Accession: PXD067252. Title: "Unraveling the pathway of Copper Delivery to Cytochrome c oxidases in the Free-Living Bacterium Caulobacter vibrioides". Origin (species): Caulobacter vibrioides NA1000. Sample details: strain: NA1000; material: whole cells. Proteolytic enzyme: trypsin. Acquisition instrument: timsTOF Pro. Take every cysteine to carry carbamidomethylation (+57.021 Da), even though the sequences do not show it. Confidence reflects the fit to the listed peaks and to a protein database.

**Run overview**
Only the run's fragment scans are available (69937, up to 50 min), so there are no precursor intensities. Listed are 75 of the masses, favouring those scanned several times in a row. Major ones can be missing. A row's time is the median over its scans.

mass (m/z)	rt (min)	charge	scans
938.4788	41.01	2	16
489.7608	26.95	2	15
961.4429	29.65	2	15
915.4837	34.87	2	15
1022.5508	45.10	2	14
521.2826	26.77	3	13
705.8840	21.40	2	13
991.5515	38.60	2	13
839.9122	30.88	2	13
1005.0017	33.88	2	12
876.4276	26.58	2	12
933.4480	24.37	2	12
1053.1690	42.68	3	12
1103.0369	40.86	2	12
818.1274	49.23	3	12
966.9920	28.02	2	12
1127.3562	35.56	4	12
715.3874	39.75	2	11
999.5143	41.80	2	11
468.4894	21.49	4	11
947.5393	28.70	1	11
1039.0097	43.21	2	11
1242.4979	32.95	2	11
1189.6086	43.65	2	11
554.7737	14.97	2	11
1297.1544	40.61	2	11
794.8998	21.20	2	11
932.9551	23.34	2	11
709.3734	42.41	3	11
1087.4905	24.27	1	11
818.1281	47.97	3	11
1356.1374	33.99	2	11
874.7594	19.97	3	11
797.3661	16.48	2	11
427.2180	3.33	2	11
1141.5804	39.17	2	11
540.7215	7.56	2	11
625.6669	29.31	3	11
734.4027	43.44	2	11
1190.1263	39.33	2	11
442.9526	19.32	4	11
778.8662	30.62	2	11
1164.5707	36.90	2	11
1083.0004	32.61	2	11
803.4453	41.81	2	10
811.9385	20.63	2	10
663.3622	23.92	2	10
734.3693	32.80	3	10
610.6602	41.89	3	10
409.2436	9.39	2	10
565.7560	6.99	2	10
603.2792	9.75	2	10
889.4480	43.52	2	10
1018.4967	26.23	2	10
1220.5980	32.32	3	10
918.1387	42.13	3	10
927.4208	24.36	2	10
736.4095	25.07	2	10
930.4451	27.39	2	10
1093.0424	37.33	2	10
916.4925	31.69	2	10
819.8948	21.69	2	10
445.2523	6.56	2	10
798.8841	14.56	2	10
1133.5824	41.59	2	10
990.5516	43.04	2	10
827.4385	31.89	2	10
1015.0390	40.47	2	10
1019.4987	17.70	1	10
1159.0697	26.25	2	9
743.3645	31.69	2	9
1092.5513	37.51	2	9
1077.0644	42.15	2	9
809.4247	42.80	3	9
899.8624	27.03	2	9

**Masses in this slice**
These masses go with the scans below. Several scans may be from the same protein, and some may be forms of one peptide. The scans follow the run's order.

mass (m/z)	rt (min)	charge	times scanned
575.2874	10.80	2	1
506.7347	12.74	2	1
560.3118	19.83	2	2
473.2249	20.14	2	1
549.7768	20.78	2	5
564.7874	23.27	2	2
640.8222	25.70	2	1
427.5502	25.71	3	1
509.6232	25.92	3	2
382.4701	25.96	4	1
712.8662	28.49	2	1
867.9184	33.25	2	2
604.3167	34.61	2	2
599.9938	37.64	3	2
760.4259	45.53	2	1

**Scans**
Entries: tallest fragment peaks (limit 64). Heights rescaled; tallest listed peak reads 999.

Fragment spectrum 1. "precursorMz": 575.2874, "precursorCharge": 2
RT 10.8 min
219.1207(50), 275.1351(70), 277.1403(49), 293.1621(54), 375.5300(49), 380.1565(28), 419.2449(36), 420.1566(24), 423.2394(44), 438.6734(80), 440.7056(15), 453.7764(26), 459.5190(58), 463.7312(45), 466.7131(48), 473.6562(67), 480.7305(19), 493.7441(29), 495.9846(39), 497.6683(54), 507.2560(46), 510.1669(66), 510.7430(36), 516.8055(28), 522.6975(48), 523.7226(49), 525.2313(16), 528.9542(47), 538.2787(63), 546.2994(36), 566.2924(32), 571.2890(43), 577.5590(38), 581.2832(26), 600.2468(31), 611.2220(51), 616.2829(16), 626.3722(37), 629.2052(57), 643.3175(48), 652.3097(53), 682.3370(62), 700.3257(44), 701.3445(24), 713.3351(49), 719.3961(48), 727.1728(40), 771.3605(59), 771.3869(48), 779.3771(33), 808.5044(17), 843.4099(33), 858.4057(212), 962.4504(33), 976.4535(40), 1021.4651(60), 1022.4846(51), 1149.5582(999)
Best hit: KYSAEASTHR - confident, 99%
Source protein: Uncharacterized protein (CCNA_00318, A0A0H3C499)
Labelled peaks:
  275.1351 b2-NH3
  277.1403 y5-H2O 2+
  571.2890 y5
  682.3370 y6-H2O
  700.3257 y6
  771.3869 y7
  858.4057 y8
  1021.4651 y9
  1149.5582 precursor

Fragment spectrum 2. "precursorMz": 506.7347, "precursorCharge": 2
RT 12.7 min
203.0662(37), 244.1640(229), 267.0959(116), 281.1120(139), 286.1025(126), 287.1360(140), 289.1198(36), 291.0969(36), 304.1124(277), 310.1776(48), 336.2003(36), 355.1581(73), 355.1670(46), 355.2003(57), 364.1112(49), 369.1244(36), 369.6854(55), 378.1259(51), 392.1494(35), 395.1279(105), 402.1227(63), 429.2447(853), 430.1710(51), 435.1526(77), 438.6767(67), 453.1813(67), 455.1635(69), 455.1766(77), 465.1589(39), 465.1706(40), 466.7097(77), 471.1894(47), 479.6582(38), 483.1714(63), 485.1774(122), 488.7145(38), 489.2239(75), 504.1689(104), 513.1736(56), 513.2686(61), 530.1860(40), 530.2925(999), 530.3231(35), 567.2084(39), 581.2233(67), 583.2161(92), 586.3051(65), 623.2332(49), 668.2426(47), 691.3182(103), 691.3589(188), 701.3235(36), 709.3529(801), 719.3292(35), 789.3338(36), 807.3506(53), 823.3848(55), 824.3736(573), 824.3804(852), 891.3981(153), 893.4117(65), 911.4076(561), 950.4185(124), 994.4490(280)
Best hit: unidentified

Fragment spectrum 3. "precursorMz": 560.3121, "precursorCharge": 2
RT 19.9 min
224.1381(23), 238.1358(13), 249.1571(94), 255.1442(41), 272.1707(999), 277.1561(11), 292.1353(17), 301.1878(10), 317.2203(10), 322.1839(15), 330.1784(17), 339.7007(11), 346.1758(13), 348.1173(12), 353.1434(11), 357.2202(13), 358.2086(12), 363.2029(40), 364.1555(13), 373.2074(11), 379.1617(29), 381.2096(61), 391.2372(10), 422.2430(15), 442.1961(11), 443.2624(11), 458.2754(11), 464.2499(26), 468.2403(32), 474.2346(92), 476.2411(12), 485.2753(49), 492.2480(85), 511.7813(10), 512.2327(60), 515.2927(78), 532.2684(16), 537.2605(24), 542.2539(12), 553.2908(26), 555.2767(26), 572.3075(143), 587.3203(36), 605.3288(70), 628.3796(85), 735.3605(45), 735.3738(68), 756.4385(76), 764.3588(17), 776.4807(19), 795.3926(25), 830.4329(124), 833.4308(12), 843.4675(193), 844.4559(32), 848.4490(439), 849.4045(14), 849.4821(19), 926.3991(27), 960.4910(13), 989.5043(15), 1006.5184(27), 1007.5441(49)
Best hit: LYSQIKDPR - confident, 99%
Source protein: FAD-dependent dehydrogenase (CCNA_01490, A0A0H3C7H0)
Labelled peaks:
  249.1571 a2
  255.1442 y2-NH3
  272.1707 y2
  277.1561 b2
  346.1758 b3-H2O
  358.2086 b6-H2O 2+
  379.1617 int YSQ
  422.2430 y7 2+
  464.2499 b8-H2O 2+
  474.2346 b4-H2O
  485.2753 int QIKD
  492.2480 b4
  515.2927 y4
  587.3203 b5-H2O
  605.3288 b5
  628.3796 y5
  756.4385 y6
  830.4329 b7-H2O
  843.4675 y7
  848.4490 b7
  989.5043 y8-NH3
  1006.5184 y8

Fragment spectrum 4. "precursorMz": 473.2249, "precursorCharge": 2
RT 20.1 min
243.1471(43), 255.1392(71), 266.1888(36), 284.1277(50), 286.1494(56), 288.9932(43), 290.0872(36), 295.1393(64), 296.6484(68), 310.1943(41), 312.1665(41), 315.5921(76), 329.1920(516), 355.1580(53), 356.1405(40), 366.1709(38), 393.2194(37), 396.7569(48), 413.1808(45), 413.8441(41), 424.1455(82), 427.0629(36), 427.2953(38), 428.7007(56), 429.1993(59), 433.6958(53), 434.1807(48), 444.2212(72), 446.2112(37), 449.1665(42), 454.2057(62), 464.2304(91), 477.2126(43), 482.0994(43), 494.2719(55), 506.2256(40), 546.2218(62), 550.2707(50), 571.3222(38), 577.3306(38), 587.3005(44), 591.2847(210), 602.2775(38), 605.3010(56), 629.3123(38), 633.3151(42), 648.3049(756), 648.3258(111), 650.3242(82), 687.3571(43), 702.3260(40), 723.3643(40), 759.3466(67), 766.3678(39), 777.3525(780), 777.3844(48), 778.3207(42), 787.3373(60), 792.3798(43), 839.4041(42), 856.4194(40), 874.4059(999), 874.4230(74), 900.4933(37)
Best hit: APEGFDGPR - confident, 99%
Source protein: FAD-dependent dehydrogenase (CCNA_01490, A0A0H3C7H0)
Labelled peaks:
  312.1665 y3-NH3
  329.1920 y3
  355.1580 b4
  428.7007 y8-H2O 2+
  429.1993 y8-NH3 2+
  444.2212 y4
  449.1665 int EGFD
  591.2847 y5
  648.3049 y6
  759.3466 y7-H2O
  777.3525 y7
  874.4059 y8

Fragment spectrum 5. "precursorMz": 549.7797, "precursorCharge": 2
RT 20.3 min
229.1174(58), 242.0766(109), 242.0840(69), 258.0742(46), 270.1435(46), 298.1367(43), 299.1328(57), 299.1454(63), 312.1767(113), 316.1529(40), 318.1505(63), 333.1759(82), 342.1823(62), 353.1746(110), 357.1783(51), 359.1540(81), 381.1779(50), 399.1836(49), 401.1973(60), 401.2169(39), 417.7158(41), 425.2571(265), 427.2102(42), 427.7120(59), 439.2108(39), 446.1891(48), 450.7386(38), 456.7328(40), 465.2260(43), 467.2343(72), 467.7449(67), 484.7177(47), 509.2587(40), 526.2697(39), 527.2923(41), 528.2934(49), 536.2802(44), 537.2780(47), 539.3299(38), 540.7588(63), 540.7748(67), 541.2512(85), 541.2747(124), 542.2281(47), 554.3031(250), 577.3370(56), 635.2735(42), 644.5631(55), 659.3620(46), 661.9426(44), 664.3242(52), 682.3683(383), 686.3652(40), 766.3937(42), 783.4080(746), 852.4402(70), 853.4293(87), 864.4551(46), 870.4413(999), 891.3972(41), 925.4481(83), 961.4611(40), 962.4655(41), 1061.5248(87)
Best hit: DLSTQELHR - confident, 99%
Source protein: Uncharacterized protein (CCNA_00318, A0A0H3C499)
Labelled peaks:
  229.1174 b2
  298.1367 b3-H2O
  312.1767 y2
  316.1529 b3
  359.1540 int TQE
  399.1836 b4-H2O
  425.2571 y3
  427.2102 y7-NH3 2+
  446.1891 int STQE
  537.2780 y4-NH3
  540.7748 precursor-H2O 2+
  554.3031 y4
  783.4080 y6
  870.4413 y7

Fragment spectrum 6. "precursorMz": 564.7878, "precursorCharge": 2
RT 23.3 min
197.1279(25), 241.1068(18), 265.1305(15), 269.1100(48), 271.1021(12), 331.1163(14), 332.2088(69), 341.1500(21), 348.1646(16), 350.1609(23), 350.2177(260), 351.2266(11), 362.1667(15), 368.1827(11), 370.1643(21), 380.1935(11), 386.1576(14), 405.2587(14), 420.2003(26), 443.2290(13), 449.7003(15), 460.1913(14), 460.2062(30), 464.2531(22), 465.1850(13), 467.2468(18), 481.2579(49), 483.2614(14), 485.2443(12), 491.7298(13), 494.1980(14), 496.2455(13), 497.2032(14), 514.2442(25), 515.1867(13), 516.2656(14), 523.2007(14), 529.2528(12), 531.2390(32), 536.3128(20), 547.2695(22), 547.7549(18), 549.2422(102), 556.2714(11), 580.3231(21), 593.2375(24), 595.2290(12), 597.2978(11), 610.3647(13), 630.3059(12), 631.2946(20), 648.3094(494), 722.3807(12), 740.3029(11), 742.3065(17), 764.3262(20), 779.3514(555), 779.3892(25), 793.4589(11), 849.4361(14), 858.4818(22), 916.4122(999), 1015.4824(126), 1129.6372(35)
Best hit: LVHMVENMR - confident, 99%
Source protein: FAD-dependent dehydrogenase (CCNA_01490, A0A0H3C7H0)
Labelled peaks:
  332.2088 b3-H2O
  350.2177 b3
  420.2003 y3
  449.7003 y7-H2O 2+
  481.2579 b4
  531.2390 y4-H2O
  549.2422 y4
  556.2714 precursor-NH3 2+
  580.3231 b5
  630.3059 y5-H2O
  648.3094 y5
  779.3514 y6
  916.4122 y7
  1015.4824 y8

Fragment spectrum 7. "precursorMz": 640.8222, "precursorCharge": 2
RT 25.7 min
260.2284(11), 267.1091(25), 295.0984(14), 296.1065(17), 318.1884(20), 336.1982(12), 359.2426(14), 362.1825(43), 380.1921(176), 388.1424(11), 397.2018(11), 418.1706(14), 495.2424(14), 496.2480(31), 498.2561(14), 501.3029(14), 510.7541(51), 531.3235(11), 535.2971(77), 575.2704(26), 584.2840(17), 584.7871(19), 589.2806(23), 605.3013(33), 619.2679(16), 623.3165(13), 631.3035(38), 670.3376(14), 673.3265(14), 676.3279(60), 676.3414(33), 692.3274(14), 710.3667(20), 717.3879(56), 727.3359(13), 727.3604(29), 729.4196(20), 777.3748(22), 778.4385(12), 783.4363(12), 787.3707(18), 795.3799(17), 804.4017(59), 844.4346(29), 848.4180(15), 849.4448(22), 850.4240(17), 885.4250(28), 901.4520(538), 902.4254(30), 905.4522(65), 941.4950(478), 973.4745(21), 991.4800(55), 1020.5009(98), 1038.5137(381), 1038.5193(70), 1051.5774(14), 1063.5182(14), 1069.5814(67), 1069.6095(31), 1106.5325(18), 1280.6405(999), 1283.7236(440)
Best hit: IEHPQSWIDR - confident, 99%
Source protein: FAD-dependent dehydrogenase (CCNA_01490, A0A0H3C7H0)
Labelled peaks:
  362.1825 b3-H2O
  380.1921 b3
  496.2480 b8 2+
  510.7541 y8-H2O 2+
  575.2704 y9-H2O 2+
  584.2840 y9 2+
  584.7871 y9 2+ isotope
  605.3013 b5
  676.3414 y5
  692.3274 b6
  727.3359 int PQSWID
  787.3707 y6-NH3
  804.4017 y6
  901.4520 y7
  973.4745 b8-H2O
  991.4800 b8
  1020.5009 y8-H2O
  1038.5137 y8
  1106.5325 b9
  1280.6405 precursor
Probable second peptide in the scan: DTGTGMDAATIAR, charge 2, m/z 640.30; its peaks: y3 359.2426, y5 531.3235, y7 717.3879, y9 905.4522, y11 1063.5182

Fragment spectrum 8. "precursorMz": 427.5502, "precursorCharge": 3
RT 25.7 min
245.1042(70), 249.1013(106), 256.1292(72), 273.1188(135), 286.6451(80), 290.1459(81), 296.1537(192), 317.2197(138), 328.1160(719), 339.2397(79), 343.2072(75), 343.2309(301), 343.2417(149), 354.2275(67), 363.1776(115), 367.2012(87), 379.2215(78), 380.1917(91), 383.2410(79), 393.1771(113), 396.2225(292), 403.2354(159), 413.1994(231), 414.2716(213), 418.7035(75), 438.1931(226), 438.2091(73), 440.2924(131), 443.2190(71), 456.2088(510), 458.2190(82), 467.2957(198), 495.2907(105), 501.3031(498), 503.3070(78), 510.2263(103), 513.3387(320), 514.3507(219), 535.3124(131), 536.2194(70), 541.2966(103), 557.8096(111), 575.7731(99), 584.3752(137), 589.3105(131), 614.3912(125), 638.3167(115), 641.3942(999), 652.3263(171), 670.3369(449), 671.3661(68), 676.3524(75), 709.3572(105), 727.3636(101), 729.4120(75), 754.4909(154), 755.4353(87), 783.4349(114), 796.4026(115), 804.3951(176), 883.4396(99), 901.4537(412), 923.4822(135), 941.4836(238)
The same neutral mass as scan 7, at another charge and at about the same time. Shared peaks include scan 7's b3, y5, y6 and y7.
Best hit: IEHPQSWIDR - fairly confident, 90%
Source protein: FAD-dependent dehydrogenase (CCNA_01490, A0A0H3C7H0)
Labelled peaks:
  273.1188 y2-NH3
  286.6451 y4-NH3 2+
  290.1459 y2
  380.1917 b3
  403.2354 y3
  575.7731 y9-NH3 2+
  589.3105 y4
  676.3524 y5
  804.3951 y6
  883.4396 y7-H2O
  901.4537 y7
Probable second peptide in the scan: TLGAPVAVK, charge 2, m/z 428.27; its peaks: y3 317.2197, y5 513.3387, y6 584.3752, y7 641.3942

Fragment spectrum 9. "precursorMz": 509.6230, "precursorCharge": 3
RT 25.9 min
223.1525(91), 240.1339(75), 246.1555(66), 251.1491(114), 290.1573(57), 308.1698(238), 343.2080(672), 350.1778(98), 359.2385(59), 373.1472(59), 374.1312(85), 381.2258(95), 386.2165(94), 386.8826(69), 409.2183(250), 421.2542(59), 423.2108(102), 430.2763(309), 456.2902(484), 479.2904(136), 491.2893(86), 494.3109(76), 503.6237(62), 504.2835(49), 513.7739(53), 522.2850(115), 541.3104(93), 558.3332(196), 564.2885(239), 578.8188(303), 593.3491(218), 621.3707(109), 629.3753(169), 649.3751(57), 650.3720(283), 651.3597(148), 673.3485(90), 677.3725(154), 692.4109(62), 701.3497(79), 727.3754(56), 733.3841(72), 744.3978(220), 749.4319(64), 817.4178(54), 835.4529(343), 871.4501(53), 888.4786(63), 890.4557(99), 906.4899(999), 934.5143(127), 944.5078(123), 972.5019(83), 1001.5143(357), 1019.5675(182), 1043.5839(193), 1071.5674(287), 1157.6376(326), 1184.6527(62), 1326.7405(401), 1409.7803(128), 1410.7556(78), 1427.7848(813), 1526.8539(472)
Best hit: VTGLHIAGQGHLPAR - confident, 99%
Source protein: FAD-dependent dehydrogenase (CCNA_01490, A0A0H3C7H0)
Labelled peaks:
  240.1339 b3-H2O
  246.1555 y2
  251.1491 int LH
  308.1698 int GLH
  343.2080 y3
  409.2183 int TGLH
  421.2542 int GLHI
  456.2902 y4
  503.6237 precursor-H2O 3+
  578.8188 y11 2+
  593.3491 y5
  621.3707 b6
  650.3720 y6
  692.4109 b7
  749.4319 b8
  835.4529 y8
  906.4899 y9
  934.5143 b10
  1019.5675 y10
  1071.5674 b11
  1184.6527 b12
  1326.7405 y13
  1409.7803 y14-H2O
  1410.7556 y14-NH3
  1427.7848 y14
  1526.8539 precursor
Probable second peptide in the scan: QFDAQAIAR, charge 2, m/z 510.27; its peaks: y3 359.2385, y4 430.2763, y5 558.3332, y6 629.3753, y7 744.3978

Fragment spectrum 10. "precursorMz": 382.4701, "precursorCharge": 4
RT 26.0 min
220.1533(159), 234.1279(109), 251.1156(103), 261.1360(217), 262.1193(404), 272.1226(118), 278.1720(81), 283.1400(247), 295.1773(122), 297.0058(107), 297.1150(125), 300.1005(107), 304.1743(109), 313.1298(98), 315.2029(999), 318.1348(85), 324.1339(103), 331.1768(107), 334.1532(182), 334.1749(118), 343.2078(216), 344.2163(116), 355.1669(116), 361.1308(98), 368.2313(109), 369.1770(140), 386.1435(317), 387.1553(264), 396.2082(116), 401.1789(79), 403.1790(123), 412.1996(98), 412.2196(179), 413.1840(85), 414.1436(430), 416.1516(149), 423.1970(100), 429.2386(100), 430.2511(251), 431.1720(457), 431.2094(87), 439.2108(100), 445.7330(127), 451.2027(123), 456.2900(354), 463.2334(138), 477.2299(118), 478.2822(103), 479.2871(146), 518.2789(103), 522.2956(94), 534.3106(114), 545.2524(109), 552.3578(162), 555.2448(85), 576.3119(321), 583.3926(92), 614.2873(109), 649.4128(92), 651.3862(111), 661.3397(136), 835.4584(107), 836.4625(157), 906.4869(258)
Same neutral mass as scan 9, in a different charge state and at about the same time. Shared peaks include scan 9's y3, y4, y8 and y9.
Best hit: VTGLHIAGQGHLPAR - fairly confident, 90%
Source protein: FAD-dependent dehydrogenase (CCNA_01490, A0A0H3C7H0)
Labelled peaks:
  343.2078 y3
  430.2511 b9-H2O 2+
  456.2900 y4
  835.4584 y8
  906.4869 y9

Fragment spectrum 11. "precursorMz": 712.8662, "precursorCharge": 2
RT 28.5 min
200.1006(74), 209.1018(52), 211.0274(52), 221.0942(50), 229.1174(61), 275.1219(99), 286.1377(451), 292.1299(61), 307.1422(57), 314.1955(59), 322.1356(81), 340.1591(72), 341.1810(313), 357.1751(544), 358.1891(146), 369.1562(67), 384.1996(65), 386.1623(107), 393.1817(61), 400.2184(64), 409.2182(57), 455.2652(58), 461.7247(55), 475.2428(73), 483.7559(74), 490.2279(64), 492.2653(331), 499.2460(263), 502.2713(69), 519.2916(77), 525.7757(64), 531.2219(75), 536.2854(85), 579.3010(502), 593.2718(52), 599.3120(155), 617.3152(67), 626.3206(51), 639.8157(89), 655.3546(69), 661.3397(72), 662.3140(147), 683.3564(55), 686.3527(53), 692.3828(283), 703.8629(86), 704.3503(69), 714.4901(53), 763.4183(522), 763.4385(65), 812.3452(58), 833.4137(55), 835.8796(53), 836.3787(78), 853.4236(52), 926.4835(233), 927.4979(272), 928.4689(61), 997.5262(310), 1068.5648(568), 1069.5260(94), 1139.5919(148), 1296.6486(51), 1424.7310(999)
Best hit: DLGAAAYAISHHAK - confident, 99%
Source protein: FAD-dependent dehydrogenase (CCNA_01490, A0A0H3C7H0)
Labelled peaks:
  200.1006 int GAA
  209.1018 int HA
  229.1174 b2
  286.1377 b3
  357.1751 b4
  409.2182 int AISH
  475.2428 y4-NH3
  492.2653 y4
  499.2460 b6
  525.7757 y10-H2O 2+
  579.3010 y5
  639.8157 b13 2+
  655.3546 y13 2+
  662.3140 b7
  692.3828 y6
  703.8629 precursor-H2O 2+
  704.3503 precursor-NH3 2+
  763.4183 y7
  926.4835 y8
  997.5262 y9
  1068.5648 y10
  1139.5919 y11
  1424.7310 precursor

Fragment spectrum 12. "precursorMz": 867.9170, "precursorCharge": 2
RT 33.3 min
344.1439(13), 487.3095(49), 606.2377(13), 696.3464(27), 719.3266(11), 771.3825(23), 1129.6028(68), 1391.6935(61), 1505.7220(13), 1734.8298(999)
Best hit: VEDFDIEVGEDGVRR - fairly confident, 90%
Source protein: FAD-dependent dehydrogenase (CCNA_01490, A0A0H3C7H0)
Labelled peaks:
  344.1439 b3
  487.3095 y4
  606.2377 b5
  696.3464 y12 2+
  719.3266 b6
  771.3825 y7-NH3
  1129.6028 y10
  1391.6935 y12
  1734.8298 precursor

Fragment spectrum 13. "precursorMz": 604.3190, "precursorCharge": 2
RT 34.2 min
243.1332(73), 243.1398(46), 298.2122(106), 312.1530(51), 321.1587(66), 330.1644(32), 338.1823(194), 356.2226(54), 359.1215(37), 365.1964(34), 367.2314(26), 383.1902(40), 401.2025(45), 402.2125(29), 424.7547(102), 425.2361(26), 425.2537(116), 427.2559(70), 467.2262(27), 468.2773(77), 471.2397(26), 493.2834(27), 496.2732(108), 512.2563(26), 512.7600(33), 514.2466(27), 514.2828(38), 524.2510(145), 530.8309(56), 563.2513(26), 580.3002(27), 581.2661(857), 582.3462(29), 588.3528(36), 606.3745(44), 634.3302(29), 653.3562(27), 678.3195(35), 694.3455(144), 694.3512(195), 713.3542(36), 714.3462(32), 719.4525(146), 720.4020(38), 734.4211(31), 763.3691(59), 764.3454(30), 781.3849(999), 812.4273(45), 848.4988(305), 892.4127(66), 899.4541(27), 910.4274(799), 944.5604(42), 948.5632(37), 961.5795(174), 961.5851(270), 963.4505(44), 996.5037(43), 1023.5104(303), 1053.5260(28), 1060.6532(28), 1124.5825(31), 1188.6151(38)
Best hit: ALIESLGGEYR - confident, 99%
Source protein: FAD-dependent dehydrogenase (CCNA_01490, A0A0H3C7H0)
Labelled peaks:
  243.1332 int IE
  298.2122 b3
  312.1530 int IES-H2O
  321.1587 y2-NH3
  330.1644 int IES
  338.1823 y2
  427.2559 b4
  467.2262 y3
  496.2732 b5-H2O
  512.2563 y9 2+
  512.7600 y9 2+ isotope
  514.2828 b5
  524.2510 y4
  563.2513 y5-H2O
  581.2661 y5
  694.3512 y6
  763.3691 y7-H2O
  781.3849 y7
  892.4127 y8-H2O
  910.4274 y8
  1023.5104 y9
Probable second peptide in the scan: KVQHLLEIVE, charge 2, m/z 604.36; its peaks: b5 606.3745, b6 719.4525, b7 848.4988, b8 961.5851, b9 1060.6532

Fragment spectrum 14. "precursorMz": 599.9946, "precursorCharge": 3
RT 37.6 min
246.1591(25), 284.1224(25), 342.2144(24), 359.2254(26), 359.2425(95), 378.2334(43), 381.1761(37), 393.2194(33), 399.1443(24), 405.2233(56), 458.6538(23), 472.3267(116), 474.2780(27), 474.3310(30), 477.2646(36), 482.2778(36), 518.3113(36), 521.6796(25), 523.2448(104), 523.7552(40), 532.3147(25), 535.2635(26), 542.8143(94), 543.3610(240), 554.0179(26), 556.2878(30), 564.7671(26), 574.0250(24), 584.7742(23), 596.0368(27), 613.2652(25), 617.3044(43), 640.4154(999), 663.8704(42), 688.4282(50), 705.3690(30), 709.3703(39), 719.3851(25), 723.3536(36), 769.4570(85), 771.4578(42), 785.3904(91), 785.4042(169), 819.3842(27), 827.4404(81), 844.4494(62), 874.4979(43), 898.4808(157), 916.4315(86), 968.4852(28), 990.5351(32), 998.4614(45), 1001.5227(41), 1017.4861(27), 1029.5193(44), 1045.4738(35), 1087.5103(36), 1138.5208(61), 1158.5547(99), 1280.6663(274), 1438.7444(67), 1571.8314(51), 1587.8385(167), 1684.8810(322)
Best hit: LPLGHPPDAMEPAILAR - confident, 99%
Source protein: FAD-dependent dehydrogenase (CCNA_01490, A0A0H3C7H0)
Labelled peaks:
  246.1591 y2
  284.1224 int PDA
  342.2144 y3-NH3
  359.2425 y3
  381.1761 int PPDA
  405.2233 b8-H2O 2+
  472.3267 y4
  477.2646 y9-H2O 2+
  518.3113 b5
  535.2635 y10-NH3 2+
  543.3610 y5
  640.4154 y6
  709.3703 y13 2+
  769.4570 y7
  785.4042 y15-H2O 2+
  827.4404 b8
  898.4808 b9
  1001.5227 a10
  1029.5193 b10
  1158.5547 b11
  1280.6663 y12
  1587.8385 y15
  1684.8810 y16

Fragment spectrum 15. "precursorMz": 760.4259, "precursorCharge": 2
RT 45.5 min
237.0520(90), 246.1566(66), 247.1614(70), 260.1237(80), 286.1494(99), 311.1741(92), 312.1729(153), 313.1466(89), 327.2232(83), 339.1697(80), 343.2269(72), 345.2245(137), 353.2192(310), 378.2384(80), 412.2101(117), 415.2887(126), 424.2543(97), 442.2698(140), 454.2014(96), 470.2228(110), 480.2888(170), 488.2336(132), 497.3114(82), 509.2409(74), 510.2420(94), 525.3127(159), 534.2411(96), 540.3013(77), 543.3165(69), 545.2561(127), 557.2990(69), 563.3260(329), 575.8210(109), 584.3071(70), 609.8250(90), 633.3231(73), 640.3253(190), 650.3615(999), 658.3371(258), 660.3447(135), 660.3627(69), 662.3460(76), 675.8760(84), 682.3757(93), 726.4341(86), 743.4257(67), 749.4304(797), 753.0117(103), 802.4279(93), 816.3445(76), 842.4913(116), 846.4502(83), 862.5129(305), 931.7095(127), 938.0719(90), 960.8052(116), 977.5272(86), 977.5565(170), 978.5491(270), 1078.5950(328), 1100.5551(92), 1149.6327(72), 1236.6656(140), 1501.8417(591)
Best hit: LGLSATDLVSFAVAR - confident, 99%
Source protein: FAD-dependent dehydrogenase (CCNA_01490, A0A0H3C7H0)
Labelled peaks:
  246.1566 y2
  260.1237 int SAT
  345.2245 y3
  353.2192 b4-H2O
  424.2543 b5-H2O
  442.2698 b5
  525.3127 b6-H2O
  543.3165 b6
  563.3260 y5
  609.8250 y12-H2O 2+
  633.3231 y6-NH3
  640.3253 b7-H2O
  650.3615 y6
  658.3371 b7
  749.4304 y7
  862.5129 y8
  977.5272 y9
  1078.5950 y10
  1149.6327 y11
  1236.6656 y12

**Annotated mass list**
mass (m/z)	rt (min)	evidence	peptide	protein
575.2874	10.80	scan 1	KYSAEASTHR	Uncharacterized protein (A0A0H3C499)
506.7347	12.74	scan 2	unlabelled	-
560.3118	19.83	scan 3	LYSQIKDPR	FAD-dependent dehydrogenase (A0A0H3C7H0)
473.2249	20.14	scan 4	APEGFDGPR	FAD-dependent dehydrogenase (A0A0H3C7H0)
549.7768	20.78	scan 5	DLSTQELHR	Uncharacterized protein (A0A0H3C499)
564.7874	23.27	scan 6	LVHMVENMR	FAD-dependent dehydrogenase (A0A0H3C7H0)
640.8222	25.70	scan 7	IEHPQSWIDR	FAD-dependent dehydrogenase (A0A0H3C7H0)
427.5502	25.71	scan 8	IEHPQSWIDR	FAD-dependent dehydrogenase (A0A0H3C7H0)
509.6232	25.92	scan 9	VTGLHIAGQGHLPAR	FAD-dependent dehydrogenase (A0A0H3C7H0)
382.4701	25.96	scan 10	VTGLHIAGQGHLPAR	FAD-dependent dehydrogenase (A0A0H3C7H0)
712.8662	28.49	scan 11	DLGAAAYAISHHAK	FAD-dependent dehydrogenase (A0A0H3C7H0)
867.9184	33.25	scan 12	VEDFDIEVGEDGVRR	FAD-dependent dehydrogenase (A0A0H3C7H0)
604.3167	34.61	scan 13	ALIESLGGEYR	FAD-dependent dehydrogenase (A0A0H3C7H0)
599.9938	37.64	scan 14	LPLGHPPDAMEPAILAR	FAD-dependent dehydrogenase (A0A0H3C7H0)
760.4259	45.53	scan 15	LGLSATDLVSFAVAR	FAD-dependent dehydrogenase (A0A0H3C7H0)

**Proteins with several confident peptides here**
- Scans 1 and 5: 2 peptides of Uncharacterized protein (CCNA_00318, A0A0H3C499). These scans cover residues 17-35 of its 319 residues.
- Scans 3, 4, 6, 7, 8, 9, 10, 11, 12, 13, 14 and 15: 10 peptides of FAD-dependent dehydrogenase (CCNA_01490, A0A0H3C7H0). These scans cover residues 9-40, 91-99, 169-177, 209-228, 233-262, 297-306 and 317-330 of its 546 residues.